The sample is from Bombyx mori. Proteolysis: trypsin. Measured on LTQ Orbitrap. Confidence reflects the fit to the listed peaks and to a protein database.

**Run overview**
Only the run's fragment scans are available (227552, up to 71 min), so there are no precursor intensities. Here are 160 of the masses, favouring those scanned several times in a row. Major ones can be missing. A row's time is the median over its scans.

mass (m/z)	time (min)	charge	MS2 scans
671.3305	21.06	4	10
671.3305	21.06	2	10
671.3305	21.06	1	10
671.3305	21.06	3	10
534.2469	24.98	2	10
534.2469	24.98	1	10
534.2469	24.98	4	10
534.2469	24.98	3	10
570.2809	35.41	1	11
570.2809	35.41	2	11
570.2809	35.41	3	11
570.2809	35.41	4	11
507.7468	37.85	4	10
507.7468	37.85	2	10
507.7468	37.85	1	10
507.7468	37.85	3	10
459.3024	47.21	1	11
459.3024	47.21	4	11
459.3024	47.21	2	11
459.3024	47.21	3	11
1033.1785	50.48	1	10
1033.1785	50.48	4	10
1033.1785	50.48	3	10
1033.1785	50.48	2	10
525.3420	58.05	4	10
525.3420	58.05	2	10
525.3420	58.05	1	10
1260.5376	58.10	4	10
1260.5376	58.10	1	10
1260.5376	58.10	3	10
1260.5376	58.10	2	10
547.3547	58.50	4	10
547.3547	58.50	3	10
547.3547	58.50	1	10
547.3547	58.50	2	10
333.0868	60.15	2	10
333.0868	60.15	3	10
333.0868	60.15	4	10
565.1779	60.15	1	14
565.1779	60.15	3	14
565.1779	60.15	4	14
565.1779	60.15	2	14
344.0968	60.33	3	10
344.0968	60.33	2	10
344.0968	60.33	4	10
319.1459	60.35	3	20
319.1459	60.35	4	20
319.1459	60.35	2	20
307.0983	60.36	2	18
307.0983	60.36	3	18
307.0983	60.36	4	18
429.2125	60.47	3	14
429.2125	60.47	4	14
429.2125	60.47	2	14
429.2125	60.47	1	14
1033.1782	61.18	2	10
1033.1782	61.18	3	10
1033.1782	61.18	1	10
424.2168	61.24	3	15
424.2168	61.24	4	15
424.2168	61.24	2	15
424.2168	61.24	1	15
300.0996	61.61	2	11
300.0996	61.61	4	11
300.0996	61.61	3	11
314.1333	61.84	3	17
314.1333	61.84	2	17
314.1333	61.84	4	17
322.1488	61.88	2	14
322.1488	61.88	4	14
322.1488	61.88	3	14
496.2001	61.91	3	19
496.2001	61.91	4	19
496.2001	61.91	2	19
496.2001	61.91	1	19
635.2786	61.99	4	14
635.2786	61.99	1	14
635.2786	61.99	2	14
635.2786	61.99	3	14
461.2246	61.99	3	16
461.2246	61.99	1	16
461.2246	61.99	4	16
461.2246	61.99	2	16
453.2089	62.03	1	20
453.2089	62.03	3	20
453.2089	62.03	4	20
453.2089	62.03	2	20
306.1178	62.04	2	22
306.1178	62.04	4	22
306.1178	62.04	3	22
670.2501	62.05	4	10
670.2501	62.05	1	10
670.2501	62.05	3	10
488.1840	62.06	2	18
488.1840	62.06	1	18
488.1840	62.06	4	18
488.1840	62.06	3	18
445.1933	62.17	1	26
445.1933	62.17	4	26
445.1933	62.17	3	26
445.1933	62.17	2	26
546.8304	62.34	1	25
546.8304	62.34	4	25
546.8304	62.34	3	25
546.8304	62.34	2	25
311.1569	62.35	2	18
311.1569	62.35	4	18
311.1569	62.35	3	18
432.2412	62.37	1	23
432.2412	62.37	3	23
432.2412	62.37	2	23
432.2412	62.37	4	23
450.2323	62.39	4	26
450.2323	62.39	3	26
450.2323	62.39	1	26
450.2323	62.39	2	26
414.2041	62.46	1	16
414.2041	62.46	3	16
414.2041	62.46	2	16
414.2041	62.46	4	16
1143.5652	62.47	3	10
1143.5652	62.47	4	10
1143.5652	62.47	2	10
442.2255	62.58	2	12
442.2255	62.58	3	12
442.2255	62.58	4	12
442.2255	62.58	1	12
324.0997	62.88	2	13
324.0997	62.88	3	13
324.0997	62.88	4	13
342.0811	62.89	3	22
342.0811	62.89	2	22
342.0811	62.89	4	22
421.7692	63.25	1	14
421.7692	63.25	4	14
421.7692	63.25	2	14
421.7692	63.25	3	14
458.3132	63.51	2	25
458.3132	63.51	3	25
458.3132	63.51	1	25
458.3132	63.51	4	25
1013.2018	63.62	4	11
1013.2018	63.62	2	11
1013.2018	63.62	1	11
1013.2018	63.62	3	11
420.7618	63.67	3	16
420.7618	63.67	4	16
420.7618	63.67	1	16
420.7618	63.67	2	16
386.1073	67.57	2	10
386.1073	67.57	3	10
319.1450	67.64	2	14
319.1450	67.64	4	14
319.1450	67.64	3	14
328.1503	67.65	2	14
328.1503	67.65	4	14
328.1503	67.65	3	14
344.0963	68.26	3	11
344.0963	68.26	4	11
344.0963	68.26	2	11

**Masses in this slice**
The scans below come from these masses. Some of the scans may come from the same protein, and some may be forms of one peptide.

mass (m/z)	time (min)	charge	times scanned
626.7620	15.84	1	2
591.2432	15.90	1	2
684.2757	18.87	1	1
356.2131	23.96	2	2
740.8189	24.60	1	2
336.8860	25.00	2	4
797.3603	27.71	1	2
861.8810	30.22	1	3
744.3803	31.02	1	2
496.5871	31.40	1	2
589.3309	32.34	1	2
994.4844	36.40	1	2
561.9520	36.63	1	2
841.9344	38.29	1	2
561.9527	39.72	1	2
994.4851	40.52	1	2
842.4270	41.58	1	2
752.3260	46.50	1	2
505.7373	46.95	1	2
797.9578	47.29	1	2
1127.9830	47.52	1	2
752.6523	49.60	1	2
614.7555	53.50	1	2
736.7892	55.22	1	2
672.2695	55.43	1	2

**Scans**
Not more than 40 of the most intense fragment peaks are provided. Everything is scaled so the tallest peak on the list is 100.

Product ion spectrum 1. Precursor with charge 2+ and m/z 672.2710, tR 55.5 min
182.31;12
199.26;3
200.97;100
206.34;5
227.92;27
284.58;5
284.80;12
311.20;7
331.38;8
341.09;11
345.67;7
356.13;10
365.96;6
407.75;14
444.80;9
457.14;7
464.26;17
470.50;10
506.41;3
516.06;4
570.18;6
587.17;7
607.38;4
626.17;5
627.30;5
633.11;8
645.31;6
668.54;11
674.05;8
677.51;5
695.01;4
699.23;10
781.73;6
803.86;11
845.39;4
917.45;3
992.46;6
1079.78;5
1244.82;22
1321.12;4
Interpretation: DLESTVEAFC[+58.0055]GD (confidence 80%)
From: Inter-alpha-trypsin inhibitor heavy chain H4-like (A0A8R2HM57), if the peptide is right
Peak assignments: {"570.18": "y5", "699.23": "y6", "645.31": "b6", "845.39": "b8", "992.46": "b9", "627.30": "b6-H2O"}

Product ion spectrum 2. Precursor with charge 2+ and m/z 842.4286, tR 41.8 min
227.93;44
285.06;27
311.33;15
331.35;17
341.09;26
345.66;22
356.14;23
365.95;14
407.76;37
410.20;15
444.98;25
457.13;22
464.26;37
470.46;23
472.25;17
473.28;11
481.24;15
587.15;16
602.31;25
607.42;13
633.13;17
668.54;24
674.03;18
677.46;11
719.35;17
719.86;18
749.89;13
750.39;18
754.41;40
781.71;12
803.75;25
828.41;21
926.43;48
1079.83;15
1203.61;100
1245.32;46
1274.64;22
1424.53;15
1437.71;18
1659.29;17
Interpretation: FVYAPDQ[Deamidated]VIESSVTK (confidence 45%)
From: Inter-alpha-trypsin inhibitor heavy chain H4-like (A0A8R2HM57), if the peptide is right
Peak assignments: {"1203.61": "y11", "602.31": "y11 2+", "1274.64": "y12", "1437.71": "y13", "719.35": "y13 2+", "410.20": "b3", "481.24": "b4", "719.86": "y13 2+ iso1"}

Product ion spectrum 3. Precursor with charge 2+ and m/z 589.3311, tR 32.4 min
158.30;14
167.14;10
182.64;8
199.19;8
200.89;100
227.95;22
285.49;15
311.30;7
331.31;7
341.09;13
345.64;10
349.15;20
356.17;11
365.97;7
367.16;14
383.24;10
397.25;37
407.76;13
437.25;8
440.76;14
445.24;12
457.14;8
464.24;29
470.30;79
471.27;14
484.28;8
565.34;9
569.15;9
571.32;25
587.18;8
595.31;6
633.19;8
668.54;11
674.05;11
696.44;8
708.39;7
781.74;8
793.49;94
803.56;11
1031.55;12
Interpretation: [Gln->pyro-Glu]-QVSSPLLSHVK (confidence 99%)
From: Inter-alpha-trypsin inhibitor heavy chain H4-like (A0A8R2HM57)
Peak assignments: {"383.24": "y3", "696.44": "y6", "793.49": "y7", "397.25": "y7 2+", "440.76": "y8 2+", "484.28": "y9 2+", "595.31": "b6", "708.39": "b7", "1031.55": "b10", "565.34": "y5-H2O", "367.16": "b4-H2O", "437.25": "int. LSHV"}

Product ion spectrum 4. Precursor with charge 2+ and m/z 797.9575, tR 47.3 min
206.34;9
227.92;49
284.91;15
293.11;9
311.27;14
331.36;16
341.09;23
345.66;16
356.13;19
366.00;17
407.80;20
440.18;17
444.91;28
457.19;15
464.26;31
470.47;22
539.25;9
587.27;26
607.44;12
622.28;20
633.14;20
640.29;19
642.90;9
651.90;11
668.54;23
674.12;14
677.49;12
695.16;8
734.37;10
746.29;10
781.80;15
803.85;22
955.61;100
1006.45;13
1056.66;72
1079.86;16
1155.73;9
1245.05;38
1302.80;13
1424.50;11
Interpretation: YEFVTPLTSLVVVK (confidence 85%)
From: Inter-alpha-trypsin inhibitor heavy chain H4-like (A0A8R2HM57)
Peak assignments: {"955.61": "y9", "1056.66": "y10", "1155.73": "y11", "1302.80": "y12", "651.90": "y12 2+", "293.11": "b2", "440.18": "b3", "539.25": "b4", "640.29": "b5", "642.90": "y12-H2O 2+", "622.28": "b5-H2O"}

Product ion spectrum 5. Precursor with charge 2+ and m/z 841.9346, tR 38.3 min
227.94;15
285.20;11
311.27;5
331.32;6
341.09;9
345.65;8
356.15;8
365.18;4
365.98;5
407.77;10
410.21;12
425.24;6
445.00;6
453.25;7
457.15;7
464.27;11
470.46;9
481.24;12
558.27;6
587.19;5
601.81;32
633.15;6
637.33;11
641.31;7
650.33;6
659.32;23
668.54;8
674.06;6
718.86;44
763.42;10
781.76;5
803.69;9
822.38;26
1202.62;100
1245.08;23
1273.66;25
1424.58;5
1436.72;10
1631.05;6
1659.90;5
Interpretation: FVYAPDQVIESSVTK (confidence 90%)
From: Inter-alpha-trypsin inhibitor heavy chain H4-like (A0A8R2HM57)
Peak assignments: {"650.33": "y6", "763.42": "y7", "1202.62": "y11", "601.81": "y11 2+", "1273.66": "y12", "637.33": "y12 2+", "1436.72": "y13", "718.86": "y13 2+", "410.21": "b3", "481.24": "b4", "453.25": "a4"}

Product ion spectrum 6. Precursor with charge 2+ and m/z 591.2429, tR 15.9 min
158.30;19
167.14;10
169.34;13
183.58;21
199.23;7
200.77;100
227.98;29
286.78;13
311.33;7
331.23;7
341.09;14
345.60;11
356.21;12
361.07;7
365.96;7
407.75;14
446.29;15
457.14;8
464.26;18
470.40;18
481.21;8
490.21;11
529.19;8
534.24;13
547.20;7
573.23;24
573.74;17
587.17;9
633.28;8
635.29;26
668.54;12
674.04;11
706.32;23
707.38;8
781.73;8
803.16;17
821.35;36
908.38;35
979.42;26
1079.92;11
Interpretation: SDASDATEEEK (confidence 99%)
From: Inter-alpha-trypsin inhibitor heavy chain H4-like (A0A8R2HM57)
Peak assignments: {"534.24": "y4", "635.29": "y5", "706.32": "y6", "821.35": "y7", "908.38": "y8", "979.42": "y9", "490.21": "y9 2+", "547.20": "b6", "481.21": "y9-H2O 2+", "529.19": "b6-H2O"}

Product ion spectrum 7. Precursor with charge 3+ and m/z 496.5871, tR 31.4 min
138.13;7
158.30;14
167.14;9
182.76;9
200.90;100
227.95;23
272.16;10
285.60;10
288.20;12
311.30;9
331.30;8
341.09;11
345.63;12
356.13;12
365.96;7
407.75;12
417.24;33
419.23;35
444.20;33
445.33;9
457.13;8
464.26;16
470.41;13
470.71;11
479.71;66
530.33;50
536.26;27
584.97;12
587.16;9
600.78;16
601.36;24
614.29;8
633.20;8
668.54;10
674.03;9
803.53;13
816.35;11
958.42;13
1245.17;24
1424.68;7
Interpretation: HIYEASDAALQ[Deamidated]LR (confidence 99%)
From: Inter-alpha-trypsin inhibitor heavy chain H4-like (A0A8R2HM57)
Peak assignments: {"288.20": "y2", "417.24": "y3", "530.33": "y4", "601.36": "y5", "614.29": "b5", "816.35": "b7", "444.20": "b8 2+", "958.42": "b9", "479.71": "b9 2+", "536.26": "b10 2+", "600.78": "b11 2+", "470.71": "b9-H2O 2+"}

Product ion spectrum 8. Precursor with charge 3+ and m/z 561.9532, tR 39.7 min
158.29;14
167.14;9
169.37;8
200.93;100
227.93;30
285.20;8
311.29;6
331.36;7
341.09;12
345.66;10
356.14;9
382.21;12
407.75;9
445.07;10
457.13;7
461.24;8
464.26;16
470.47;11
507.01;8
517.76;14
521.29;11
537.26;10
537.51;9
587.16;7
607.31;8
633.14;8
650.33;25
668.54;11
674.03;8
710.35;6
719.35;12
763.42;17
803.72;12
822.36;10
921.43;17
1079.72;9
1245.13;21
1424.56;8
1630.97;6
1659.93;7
Compared with scan 5, this peptide measures about 0.98 Da heavier. Recurring here: that scan's y6 and y7. Shifted by that mass, divided by the ion's charge: that scan's y13 2+ to 719.35.
Interpretation: FVYAPDQ[Deamidated]VIESSVTK (confidence 85%)
From: Inter-alpha-trypsin inhibitor heavy chain H4-like (A0A8R2HM57)
Peak assignments: {"521.29": "y5", "650.33": "y6", "763.42": "y7", "382.21": "y7 2+", "719.35": "y13 2+", "822.36": "b7", "921.43": "b8", "710.35": "y13-H2O 2+"}

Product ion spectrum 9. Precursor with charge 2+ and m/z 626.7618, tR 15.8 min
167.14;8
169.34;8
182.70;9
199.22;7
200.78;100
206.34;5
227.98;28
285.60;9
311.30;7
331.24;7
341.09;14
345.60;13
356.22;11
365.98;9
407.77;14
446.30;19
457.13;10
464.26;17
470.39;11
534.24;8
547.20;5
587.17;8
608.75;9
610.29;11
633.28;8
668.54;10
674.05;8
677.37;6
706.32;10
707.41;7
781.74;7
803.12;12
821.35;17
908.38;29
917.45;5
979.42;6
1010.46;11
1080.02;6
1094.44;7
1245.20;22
Compared with scan 6, the neutral mass is about 71.04 Da heavier. The peaks in common include that scan's y4, y6, y7, y8 and y9.
Interpretation: ASDASDATEEEK (confidence 99%)
From: Inter-alpha-trypsin inhibitor heavy chain H4-like (A0A8R2HM57)
Peak assignments: {"534.24": "y4", "706.32": "y6", "821.35": "y7", "908.38": "y8", "979.42": "y9", "1094.44": "y10", "547.20": "b6"}

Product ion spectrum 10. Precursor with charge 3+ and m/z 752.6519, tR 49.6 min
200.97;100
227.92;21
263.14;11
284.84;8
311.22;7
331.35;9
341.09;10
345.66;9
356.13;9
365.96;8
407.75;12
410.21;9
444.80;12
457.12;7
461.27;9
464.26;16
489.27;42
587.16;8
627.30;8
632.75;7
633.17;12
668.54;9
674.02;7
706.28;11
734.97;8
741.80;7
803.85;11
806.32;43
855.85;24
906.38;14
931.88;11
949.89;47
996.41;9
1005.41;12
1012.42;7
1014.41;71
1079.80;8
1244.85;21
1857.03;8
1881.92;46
Interpretation: DLESTVEAFC[+58.0055]GDEN[+0.9840]DHFLR (confidence 80%)
From: Inter-alpha-trypsin inhibitor heavy chain H4-like (A0A8R2HM57), if the peptide is right
Peak assignments: {"632.75": "y10 2+", "706.28": "y11 2+", "741.80": "y12 2+", "806.32": "y13 2+", "855.85": "y14 2+", "906.38": "y15 2+", "949.89": "y16 2+", "1014.41": "y17 2+", "1005.41": "y17-H2O 2+", "627.30": "b6-H2O"}

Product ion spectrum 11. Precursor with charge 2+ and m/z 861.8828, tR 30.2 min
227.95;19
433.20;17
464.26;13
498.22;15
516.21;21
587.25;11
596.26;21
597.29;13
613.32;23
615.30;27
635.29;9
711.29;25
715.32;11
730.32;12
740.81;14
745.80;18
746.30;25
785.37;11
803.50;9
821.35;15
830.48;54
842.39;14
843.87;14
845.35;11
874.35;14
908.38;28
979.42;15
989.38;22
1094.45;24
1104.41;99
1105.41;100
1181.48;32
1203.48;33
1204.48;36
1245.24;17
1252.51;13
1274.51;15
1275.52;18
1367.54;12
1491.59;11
Compared with scan 9, this peptide measures about 470.24 Da heavier. Shared peaks include scan 9's y7, y8, y9 and y10.
Interpretation: Q[Deamidated]LLDASDASDATEEEK (confidence 80%); else QLLDASDASDATEEEK selected as M+1 (confidence 15%)
Deamidation and a 13C precursor both add about 1 Da.
From: Inter-alpha-trypsin inhibitor heavy chain H4-like (A0A8R2HM57)
Peak assignments, taking the likeliest candidate: {"635.29": "y5", "821.35": "y7", "908.38": "y8", "979.42": "y9", "1094.45": "y10", "1181.48": "y11", "1252.51": "y12", "1367.54": "y13", "740.81": "y14 2+"}

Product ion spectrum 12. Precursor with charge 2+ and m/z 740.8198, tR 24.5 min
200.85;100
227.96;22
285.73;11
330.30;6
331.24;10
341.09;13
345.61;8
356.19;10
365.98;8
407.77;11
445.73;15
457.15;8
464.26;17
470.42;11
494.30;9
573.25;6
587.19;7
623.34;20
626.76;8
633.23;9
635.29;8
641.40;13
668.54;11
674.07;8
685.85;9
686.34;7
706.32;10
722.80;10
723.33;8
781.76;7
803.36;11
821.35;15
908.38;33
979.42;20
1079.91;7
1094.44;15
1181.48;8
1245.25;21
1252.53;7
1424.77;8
Relative to scan 9, this peptide measures about 228.12 Da heavier. Recurring here: scan 9's y6, y7, y8, y9 and y10.
Interpretation: LDASDASDATEEEK (confidence 99%)
From: Inter-alpha-trypsin inhibitor heavy chain H4-like (A0A8R2HM57)
Peak assignments: {"635.29": "y5", "706.32": "y6", "821.35": "y7", "908.38": "y8", "979.42": "y9", "1094.44": "y10", "1181.48": "y11", "626.76": "y12 2+", "573.25": "b6"}

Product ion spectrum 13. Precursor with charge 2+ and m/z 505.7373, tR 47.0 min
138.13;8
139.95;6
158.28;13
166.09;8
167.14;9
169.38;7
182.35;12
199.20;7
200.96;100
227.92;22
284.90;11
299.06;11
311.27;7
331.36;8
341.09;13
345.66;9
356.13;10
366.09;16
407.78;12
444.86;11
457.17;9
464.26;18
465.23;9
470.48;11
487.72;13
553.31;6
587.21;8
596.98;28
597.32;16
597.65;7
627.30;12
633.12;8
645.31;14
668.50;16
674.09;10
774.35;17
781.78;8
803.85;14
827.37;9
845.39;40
Interpretation: DLESTVEAF (confidence 98%)
From: Inter-alpha-trypsin inhibitor heavy chain H4-like (A0A8R2HM57)
Peak assignments: {"166.09": "y1", "465.23": "y4", "645.31": "b6", "774.35": "b7", "845.39": "b8", "627.30": "b6-H2O", "827.37": "b8-H2O"}

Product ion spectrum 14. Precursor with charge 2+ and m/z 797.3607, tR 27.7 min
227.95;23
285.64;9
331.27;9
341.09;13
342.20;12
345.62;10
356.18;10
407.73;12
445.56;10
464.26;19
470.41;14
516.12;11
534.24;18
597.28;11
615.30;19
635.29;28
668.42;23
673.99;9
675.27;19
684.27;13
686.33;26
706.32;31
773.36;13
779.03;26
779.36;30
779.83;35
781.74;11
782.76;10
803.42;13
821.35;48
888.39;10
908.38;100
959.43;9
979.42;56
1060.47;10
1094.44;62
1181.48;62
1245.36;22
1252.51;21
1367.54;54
Compared with scan 12, the neutral mass is about 113.08 Da heavier. The peaks in common include that scan's y5, y6, y7, y8, y9, y10 and y11. Moved by the same mass: that scan's b6 to 686.33 (b7 here).
Interpretation: LLDASDASDATEEEK (confidence 99%)
From: Inter-alpha-trypsin inhibitor heavy chain H4-like (A0A8R2HM57)
Peak assignments: {"534.24": "y4", "635.29": "y5", "706.32": "y6", "821.35": "y7", "908.38": "y8", "979.42": "y9", "1094.44": "y10", "1181.48": "y11", "1252.51": "y12", "1367.54": "y13", "684.27": "y13 2+", "342.20": "b3", "615.30": "b6", "686.33": "b7", "773.36": "b8", "888.39": "b9", "959.43": "b10", "1060.47": "b11", "675.27": "y13-H2O 2+", "597.28": "b6-H2O"}

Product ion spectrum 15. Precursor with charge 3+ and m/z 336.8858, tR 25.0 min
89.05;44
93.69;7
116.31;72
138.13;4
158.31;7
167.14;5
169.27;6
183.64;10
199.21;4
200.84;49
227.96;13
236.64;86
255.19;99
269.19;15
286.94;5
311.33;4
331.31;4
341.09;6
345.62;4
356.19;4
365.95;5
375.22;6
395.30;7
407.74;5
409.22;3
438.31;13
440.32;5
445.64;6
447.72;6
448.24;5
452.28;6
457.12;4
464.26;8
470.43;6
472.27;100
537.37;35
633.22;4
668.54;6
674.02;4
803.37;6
Interpretation: IKVPVPVEK (confidence 65%)
From: Inter-alpha-trypsin inhibitor heavy chain H4-like (A0A8R2HM57), if the peptide is right
Peak assignments: {"375.22": "y3", "472.27": "y4", "236.64": "y4 2+", "438.31": "b4", "537.37": "b5", "269.19": "b5 2+"}

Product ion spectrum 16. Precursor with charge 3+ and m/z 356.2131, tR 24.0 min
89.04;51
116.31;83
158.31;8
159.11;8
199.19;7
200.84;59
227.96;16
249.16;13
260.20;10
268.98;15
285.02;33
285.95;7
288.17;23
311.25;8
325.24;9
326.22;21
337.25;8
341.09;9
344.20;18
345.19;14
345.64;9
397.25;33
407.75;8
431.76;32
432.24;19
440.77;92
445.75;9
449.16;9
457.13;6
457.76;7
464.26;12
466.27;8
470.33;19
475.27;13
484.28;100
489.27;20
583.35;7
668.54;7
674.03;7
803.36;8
Interpretation: no confident match

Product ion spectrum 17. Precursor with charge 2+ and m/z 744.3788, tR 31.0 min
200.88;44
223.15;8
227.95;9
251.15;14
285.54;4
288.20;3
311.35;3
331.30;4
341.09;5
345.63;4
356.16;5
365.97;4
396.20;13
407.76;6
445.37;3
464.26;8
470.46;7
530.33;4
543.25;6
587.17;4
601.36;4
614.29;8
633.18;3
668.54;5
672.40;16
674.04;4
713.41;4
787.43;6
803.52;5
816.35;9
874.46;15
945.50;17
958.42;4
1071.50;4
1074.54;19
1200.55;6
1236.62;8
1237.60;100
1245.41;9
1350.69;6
Same neutral mass as scan 7, at another charge and at about the same time. Shared peaks include that scan's b5, b7, b9, y2, y4 and y5.
Interpretation: HIYEASDAALQ[Deamidated]LR (confidence 99%)
From: Inter-alpha-trypsin inhibitor heavy chain H4-like (A0A8R2HM57)
Peak assignments: {"288.20": "y2", "530.33": "y4", "601.36": "y5", "672.40": "y6", "787.43": "y7", "874.46": "y8", "945.50": "y9", "1074.54": "y10", "1237.60": "y11", "1350.69": "y12", "251.15": "b2", "543.25": "b4", "614.29": "b5", "816.35": "b7", "958.42": "b9", "1071.50": "b10", "1200.55": "b11", "396.20": "b3-H2O", "223.15": "a2"}

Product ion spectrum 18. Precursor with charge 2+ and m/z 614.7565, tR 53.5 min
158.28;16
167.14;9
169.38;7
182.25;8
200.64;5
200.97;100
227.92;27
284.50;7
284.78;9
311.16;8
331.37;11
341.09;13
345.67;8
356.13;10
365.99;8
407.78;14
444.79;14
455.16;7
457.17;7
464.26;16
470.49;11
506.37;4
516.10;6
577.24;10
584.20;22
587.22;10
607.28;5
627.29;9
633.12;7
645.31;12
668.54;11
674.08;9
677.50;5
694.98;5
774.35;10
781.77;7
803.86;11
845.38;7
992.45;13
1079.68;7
Compared with scan 13, the neutral mass is about 218.04 Da heavier. Recurring here: scan 13's b6, b7 and b8.
Interpretation: DLESTVEAFC[+58.0055]G (confidence 70%)
From: Inter-alpha-trypsin inhibitor heavy chain H4-like (A0A8R2HM57), if the peptide is right
Peak assignments: {"455.16": "y4", "584.20": "y5", "645.31": "b6", "774.35": "b7", "845.38": "b8", "992.45": "b9", "627.29": "b6-H2O"}

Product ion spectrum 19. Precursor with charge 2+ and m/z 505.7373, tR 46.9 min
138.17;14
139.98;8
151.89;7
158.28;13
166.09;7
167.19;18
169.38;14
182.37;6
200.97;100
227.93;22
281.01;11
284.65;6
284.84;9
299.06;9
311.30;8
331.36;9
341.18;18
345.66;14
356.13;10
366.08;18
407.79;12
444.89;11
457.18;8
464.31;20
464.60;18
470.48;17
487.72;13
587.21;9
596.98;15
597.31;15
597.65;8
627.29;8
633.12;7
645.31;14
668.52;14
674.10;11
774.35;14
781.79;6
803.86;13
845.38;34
The same precursor as scan 13 and at about the same time. The peaks in common include that scan's b6, b7, b8 and y1.
Interpretation: DLESTVEAF (confidence 55%)
From: Inter-alpha-trypsin inhibitor heavy chain H4-like (A0A8R2HM57), if the peptide is right
Peak assignments: {"166.09": "y1", "645.31": "b6", "774.35": "b7", "845.38": "b8", "627.29": "b6-H2O"}

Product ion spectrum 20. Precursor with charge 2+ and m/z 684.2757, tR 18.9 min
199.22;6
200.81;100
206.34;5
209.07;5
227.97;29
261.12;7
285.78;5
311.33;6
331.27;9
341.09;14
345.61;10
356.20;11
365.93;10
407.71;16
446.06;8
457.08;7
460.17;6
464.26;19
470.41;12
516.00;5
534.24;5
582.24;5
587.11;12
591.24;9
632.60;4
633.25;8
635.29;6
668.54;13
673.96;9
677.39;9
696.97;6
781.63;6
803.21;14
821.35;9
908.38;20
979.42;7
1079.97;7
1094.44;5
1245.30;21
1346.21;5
Compared with scan 12, this peptide measures about 113.09 Da lighter. Shared peaks include scan 12's y5, y7, y8, y9 and y10. Moved by the same mass: that scan's b6 to 460.17 (b5 here).
Interpretation: DASDASDATEEEK (confidence 99%)
From: Inter-alpha-trypsin inhibitor heavy chain H4-like (A0A8R2HM57)
Peak assignments: {"534.24": "y4", "635.29": "y5", "821.35": "y7", "908.38": "y8", "979.42": "y9", "1094.44": "y10", "591.24": "y11 2+", "460.17": "b5", "582.24": "y11-H2O 2+"}

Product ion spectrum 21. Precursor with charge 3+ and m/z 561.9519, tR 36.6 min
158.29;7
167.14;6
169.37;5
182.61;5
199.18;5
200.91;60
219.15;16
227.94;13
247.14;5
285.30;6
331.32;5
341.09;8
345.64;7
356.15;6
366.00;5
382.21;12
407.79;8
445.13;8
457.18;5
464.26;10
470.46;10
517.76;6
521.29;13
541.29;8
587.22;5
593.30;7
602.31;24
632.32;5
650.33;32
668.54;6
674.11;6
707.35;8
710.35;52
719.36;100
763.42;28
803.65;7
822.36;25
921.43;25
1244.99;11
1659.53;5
The same precursor as scan 8, but 3 min earlier. Shared peaks include that scan's b7, b8, y5, y6, y7, y7 2+ and y13 2+.
Interpretation: FVYAPDQ[Deamidated]VIESSVTK (confidence 85%)
From: Inter-alpha-trypsin inhibitor heavy chain H4-like (A0A8R2HM57)
Peak assignments: {"521.29": "y5", "650.33": "y6", "763.42": "y7", "382.21": "y7 2+", "602.31": "y11 2+", "719.36": "y13 2+", "247.14": "b2", "822.36": "b7", "921.43": "b8", "632.32": "y6-H2O", "593.30": "y11-H2O 2+", "710.35": "y13-H2O 2+", "219.15": "a2"}

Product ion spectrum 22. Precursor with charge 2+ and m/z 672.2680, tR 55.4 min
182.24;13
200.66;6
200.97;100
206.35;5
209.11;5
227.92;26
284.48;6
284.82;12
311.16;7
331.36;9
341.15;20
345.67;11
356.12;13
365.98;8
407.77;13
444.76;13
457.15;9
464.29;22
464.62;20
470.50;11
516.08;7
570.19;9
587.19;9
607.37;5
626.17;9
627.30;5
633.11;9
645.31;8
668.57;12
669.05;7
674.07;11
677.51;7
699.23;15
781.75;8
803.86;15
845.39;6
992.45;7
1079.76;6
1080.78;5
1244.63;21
Interpretation: DLESTVEAFC[+58.0055]GD (confidence 90%)
From: Inter-alpha-trypsin inhibitor heavy chain H4-like (A0A8R2HM57)
Peak assignments: {"570.19": "y5", "699.23": "y6", "645.31": "b6", "845.39": "b8", "992.45": "b9", "627.30": "b6-H2O"}

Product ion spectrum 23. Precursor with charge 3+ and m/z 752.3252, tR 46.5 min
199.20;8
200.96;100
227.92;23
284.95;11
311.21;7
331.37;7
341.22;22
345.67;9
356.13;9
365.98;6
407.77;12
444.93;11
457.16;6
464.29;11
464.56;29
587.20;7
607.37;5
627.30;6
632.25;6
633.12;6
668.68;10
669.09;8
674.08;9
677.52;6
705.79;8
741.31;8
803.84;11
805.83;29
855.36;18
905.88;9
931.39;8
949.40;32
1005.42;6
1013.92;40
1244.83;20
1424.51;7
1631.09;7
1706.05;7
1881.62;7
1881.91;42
Interpretation: DLESTVEAFC[+58.0055]GDENDHFLR (confidence 90%)
From: Inter-alpha-trypsin inhibitor heavy chain H4-like (A0A8R2HM57)
Peak assignments: {"632.25": "y10 2+", "705.79": "y11 2+", "741.31": "y12 2+", "805.83": "y13 2+", "855.36": "y14 2+", "905.88": "y15 2+", "949.40": "y16 2+", "1013.92": "y17 2+", "1005.42": "y17-NH3 2+", "627.30": "b6-H2O"}

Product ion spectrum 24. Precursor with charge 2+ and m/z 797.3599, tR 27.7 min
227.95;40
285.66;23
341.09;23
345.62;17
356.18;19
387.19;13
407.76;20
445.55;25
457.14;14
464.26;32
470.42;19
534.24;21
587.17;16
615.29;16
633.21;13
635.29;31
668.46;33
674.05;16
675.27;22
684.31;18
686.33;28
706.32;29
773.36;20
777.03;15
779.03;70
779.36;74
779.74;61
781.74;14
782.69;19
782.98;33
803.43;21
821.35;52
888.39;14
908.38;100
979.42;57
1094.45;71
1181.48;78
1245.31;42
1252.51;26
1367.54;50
Same precursor as scan 14 and at about the same time. Shared peaks include scan 14's y6, y7, y8, y9, y10, y11, y12 and y13.
Interpretation: LLDASDASDATEEEK (confidence 99%)
From: Inter-alpha-trypsin inhibitor heavy chain H4-like (A0A8R2HM57)
Peak assignments: {"534.24": "y4", "635.29": "y5", "706.32": "y6", "821.35": "y7", "908.38": "y8", "979.42": "y9", "1094.45": "y10", "1181.48": "y11", "1252.51": "y12", "1367.54": "y13", "615.29": "b6", "686.33": "b7", "773.36": "b8", "888.39": "b9", "387.19": "y3-H2O", "675.27": "y13-H2O 2+"}

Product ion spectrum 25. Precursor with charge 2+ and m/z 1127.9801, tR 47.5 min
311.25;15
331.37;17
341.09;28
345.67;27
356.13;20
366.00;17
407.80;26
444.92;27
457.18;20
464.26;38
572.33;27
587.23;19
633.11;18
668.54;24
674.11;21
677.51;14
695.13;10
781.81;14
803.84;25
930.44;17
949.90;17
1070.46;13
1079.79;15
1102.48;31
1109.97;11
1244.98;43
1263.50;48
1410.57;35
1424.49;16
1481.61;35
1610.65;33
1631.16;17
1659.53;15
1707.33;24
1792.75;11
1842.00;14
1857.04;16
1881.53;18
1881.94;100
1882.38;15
Interpretation: DLESTVEAFC[+58.0055]GDENDHFLR (confidence 90%)
From: Inter-alpha-trypsin inhibitor heavy chain H4-like (A0A8R2HM57)
Peak assignments: {"572.33": "y4", "930.44": "y7", "1102.48": "y9", "1263.50": "y10", "1410.57": "y11", "1481.61": "y12", "1610.65": "y13", "1070.46": "y18 2+", "1792.75": "y15-H2O"}

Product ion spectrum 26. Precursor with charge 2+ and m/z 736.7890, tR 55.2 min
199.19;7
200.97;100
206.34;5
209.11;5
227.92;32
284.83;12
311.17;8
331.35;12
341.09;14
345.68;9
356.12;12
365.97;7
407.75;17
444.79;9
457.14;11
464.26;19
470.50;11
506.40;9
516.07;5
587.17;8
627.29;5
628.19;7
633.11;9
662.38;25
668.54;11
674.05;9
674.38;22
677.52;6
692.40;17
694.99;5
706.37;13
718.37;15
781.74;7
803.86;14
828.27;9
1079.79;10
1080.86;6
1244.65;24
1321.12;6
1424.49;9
Interpretation: DLESTVEAFC[+58.0055]GDE (confidence 60%)
From: Inter-alpha-trypsin inhibitor heavy chain H4-like (A0A8R2HM57), if the peptide is right
Peak assignments: {"628.19": "y5", "828.27": "y7", "627.29": "b6-H2O"}

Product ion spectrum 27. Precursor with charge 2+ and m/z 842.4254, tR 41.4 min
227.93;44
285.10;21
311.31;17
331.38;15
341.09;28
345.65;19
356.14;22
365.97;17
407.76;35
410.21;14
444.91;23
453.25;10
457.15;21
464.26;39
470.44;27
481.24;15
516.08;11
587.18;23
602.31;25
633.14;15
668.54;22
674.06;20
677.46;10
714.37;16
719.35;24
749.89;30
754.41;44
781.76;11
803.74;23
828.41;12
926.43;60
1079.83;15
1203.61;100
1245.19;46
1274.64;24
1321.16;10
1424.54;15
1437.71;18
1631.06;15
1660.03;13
Interpretation: FVYAPDQ[Deamidated]VIESSVTK (confidence 50%)
From: Inter-alpha-trypsin inhibitor heavy chain H4-like (A0A8R2HM57), if the peptide is right
Peak assignments: {"1203.61": "y11", "602.31": "y11 2+", "1274.64": "y12", "1437.71": "y13", "719.35": "y13 2+", "410.21": "b3", "481.24": "b4", "453.25": "a4"}

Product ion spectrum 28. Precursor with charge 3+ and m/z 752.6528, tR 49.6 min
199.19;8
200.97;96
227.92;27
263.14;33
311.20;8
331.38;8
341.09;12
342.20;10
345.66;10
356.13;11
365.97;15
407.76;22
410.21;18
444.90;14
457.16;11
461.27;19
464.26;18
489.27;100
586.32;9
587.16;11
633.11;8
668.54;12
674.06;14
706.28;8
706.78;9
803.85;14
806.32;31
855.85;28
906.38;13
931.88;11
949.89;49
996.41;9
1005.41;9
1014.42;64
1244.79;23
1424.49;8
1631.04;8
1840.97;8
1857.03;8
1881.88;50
Relative to scan 23, the neutral mass is about 0.98 Da heavier. Moved by the same mass, divided by the ion's charge: that scan's y11 2+ to 706.28, y13 2+ to 806.32, y14 2+ to 855.85, y15 2+ to 906.38, y16 2+ to 949.89.
Interpretation: DLESTVEAFC[+58.0055]GDEN[+0.9840]DHFLR (confidence 75%)
From: Inter-alpha-trypsin inhibitor heavy chain H4-like (A0A8R2HM57), if the peptide is right
Peak assignments: {"706.28": "y11 2+", "806.32": "y13 2+", "855.85": "y14 2+", "906.38": "y15 2+", "949.89": "y16 2+", "1014.42": "y17 2+", "1005.41": "y17-H2O 2+", "706.78": "y11 2+ iso1"}

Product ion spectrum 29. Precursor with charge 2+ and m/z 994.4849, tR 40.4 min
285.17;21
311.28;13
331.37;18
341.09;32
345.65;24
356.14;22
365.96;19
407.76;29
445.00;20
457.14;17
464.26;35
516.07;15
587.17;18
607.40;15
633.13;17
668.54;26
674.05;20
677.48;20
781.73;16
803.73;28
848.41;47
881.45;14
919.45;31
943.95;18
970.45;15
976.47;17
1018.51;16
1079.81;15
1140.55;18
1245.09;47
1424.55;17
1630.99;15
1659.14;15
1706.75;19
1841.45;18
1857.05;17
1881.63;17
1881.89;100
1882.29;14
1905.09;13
Interpretation: TYYAGSEVVVAGQ[Deamidated]VDTATR (confidence 50%)
From: Inter-alpha-trypsin inhibitor heavy chain H4-like (A0A8R2HM57), if the peptide is right
Peak assignments: {"848.41": "y8", "919.45": "y9", "1018.51": "y10", "943.95": "y18 2+", "970.45": "b9", "1140.55": "b11"}

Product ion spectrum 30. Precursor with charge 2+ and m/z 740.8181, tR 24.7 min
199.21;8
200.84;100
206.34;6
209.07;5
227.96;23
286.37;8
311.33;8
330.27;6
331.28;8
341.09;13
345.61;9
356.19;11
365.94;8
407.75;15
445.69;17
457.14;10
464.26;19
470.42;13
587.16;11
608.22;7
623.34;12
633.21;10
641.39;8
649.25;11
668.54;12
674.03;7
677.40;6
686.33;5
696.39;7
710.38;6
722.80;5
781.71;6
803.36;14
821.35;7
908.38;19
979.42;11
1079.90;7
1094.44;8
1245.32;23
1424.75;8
Same precursor as scan 12 and at about the same time. Shared peaks include scan 12's y7, y8, y9 and y10.
Interpretation: LDASDASDATEEEK (confidence 90%)
From: Inter-alpha-trypsin inhibitor heavy chain H4-like (A0A8R2HM57)
Peak assignments: {"821.35": "y7", "908.38": "y8", "979.42": "y9", "1094.44": "y10", "445.69": "y8-H2O 2+"}

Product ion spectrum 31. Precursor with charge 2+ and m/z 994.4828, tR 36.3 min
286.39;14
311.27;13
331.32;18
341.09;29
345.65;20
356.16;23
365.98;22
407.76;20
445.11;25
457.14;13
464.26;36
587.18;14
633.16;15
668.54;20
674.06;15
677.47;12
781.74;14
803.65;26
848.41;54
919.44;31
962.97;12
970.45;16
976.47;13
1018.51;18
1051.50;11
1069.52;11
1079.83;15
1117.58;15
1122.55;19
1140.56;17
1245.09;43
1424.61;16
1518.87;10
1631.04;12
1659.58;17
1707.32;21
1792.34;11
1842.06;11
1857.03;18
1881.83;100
Interpretation: TYYAGSEVVVAGQ[Deamidated]VDTATR (confidence 50%)
From: Inter-alpha-trypsin inhibitor heavy chain H4-like (A0A8R2HM57), if the peptide is right
Peak assignments: {"848.41": "y8", "919.44": "y9", "1018.51": "y10", "1117.58": "y11", "970.45": "b9", "1069.52": "b10", "1140.56": "b11", "1051.50": "b10-H2O", "1122.55": "b11-H2O"}

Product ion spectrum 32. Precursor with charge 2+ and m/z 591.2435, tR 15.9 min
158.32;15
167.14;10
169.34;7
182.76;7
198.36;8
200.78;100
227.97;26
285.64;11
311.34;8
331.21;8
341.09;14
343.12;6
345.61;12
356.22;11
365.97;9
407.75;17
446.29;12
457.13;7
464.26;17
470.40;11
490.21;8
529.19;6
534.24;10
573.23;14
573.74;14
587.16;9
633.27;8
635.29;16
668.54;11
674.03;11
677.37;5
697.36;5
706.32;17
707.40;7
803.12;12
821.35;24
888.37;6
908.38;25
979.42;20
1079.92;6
Same precursor as scan 6 and at about the same time. Recurring here: that scan's y4, y5, y6, y7, y8, y9 and y9 2+.
Interpretation: SDASDATEEEK (confidence 99%)
From: Inter-alpha-trypsin inhibitor heavy chain H4-like (A0A8R2HM57)
Peak assignments: {"534.24": "y4", "635.29": "y5", "706.32": "y6", "821.35": "y7", "908.38": "y8", "979.42": "y9", "490.21": "y9 2+", "343.12": "b4-H2O", "529.19": "b6-H2O"}

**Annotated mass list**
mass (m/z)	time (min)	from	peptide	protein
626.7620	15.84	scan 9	ASDASDATEEEK	Inter-alpha-trypsin inhibitor heavy chain H4-like (A0A8R2HM57)
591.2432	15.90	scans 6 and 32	SDASDATEEEK	Inter-alpha-trypsin inhibitor heavy chain H4-like (A0A8R2HM57)
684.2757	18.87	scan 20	DASDASDATEEEK	Inter-alpha-trypsin inhibitor heavy chain H4-like (A0A8R2HM57)
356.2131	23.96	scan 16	unassigned	-
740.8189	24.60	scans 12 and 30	LDASDASDATEEEK	Inter-alpha-trypsin inhibitor heavy chain H4-like (A0A8R2HM57)
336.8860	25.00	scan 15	IKVPVPVEK (uncertain)	Inter-alpha-trypsin inhibitor heavy chain H4-like (A0A8R2HM57), if the peptide is right
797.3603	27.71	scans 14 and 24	LLDASDASDATEEEK	Inter-alpha-trypsin inhibitor heavy chain H4-like (A0A8R2HM57)
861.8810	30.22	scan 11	Q[Deamidated]LLDASDASDATEEEK (uncertain)	Inter-alpha-trypsin inhibitor heavy chain H4-like (A0A8R2HM57)
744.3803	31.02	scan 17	HIYEASDAALQ[Deamidated]LR	Inter-alpha-trypsin inhibitor heavy chain H4-like (A0A8R2HM57)
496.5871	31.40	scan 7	HIYEASDAALQ[Deamidated]LR	Inter-alpha-trypsin inhibitor heavy chain H4-like (A0A8R2HM57)
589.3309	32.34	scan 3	[Gln->pyro-Glu]-QVSSPLLSHVK	Inter-alpha-trypsin inhibitor heavy chain H4-like (A0A8R2HM57)
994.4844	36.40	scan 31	TYYAGSEVVVAGQ[Deamidated]VDTATR (uncertain)	Inter-alpha-trypsin inhibitor heavy chain H4-like (A0A8R2HM57), if the peptide is right
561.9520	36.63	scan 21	FVYAPDQ[Deamidated]VIESSVTK	Inter-alpha-trypsin inhibitor heavy chain H4-like (A0A8R2HM57)
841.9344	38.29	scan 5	FVYAPDQVIESSVTK	Inter-alpha-trypsin inhibitor heavy chain H4-like (A0A8R2HM57)
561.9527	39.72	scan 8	FVYAPDQ[Deamidated]VIESSVTK	Inter-alpha-trypsin inhibitor heavy chain H4-like (A0A8R2HM57)
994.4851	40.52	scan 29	TYYAGSEVVVAGQ[Deamidated]VDTATR (uncertain)	Inter-alpha-trypsin inhibitor heavy chain H4-like (A0A8R2HM57), if the peptide is right
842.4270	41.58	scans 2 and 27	FVYAPDQ[Deamidated]VIESSVTK (only a guess)	Inter-alpha-trypsin inhibitor heavy chain H4-like (A0A8R2HM57), if the peptide is right
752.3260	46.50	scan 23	DLESTVEAFC[+58.0055]GDENDHFLR	Inter-alpha-trypsin inhibitor heavy chain H4-like (A0A8R2HM57)
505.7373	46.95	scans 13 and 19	DLESTVEAF	Inter-alpha-trypsin inhibitor heavy chain H4-like (A0A8R2HM57)
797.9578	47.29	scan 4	YEFVTPLTSLVVVK	Inter-alpha-trypsin inhibitor heavy chain H4-like (A0A8R2HM57)
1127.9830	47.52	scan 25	DLESTVEAFC[+58.0055]GDENDHFLR	Inter-alpha-trypsin inhibitor heavy chain H4-like (A0A8R2HM57)
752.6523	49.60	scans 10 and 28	DLESTVEAFC[+58.0055]GDEN[+0.9840]DHFLR (uncertain)	Inter-alpha-trypsin inhibitor heavy chain H4-like (A0A8R2HM57), if the peptide is right
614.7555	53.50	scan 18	DLESTVEAFC[+58.0055]G (uncertain)	Inter-alpha-trypsin inhibitor heavy chain H4-like (A0A8R2HM57), if the peptide is right
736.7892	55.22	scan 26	DLESTVEAFC[+58.0055]GDE (uncertain)	Inter-alpha-trypsin inhibitor heavy chain H4-like (A0A8R2HM57), if the peptide is right
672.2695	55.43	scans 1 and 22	DLESTVEAFC[+58.0055]GD	Inter-alpha-trypsin inhibitor heavy chain H4-like (A0A8R2HM57)

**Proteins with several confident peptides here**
- Scans 3, 4, 5, 6, 7, 8, 9, 11, 12, 13, 14, 17, 20, 21, 22, 23, 24, 25, 30 and 32: 13 peptides of Inter-alpha-trypsin inhibitor heavy chain H4-like (A0A8R2HM57). These scans cover residues 517-529, 534-559, 583-601, 632-647 and 664-677 of its 898 residues. Scans 1, 2, 10, 15, 18, 19, 26, 27, 28, 29 and 31 may belong here too.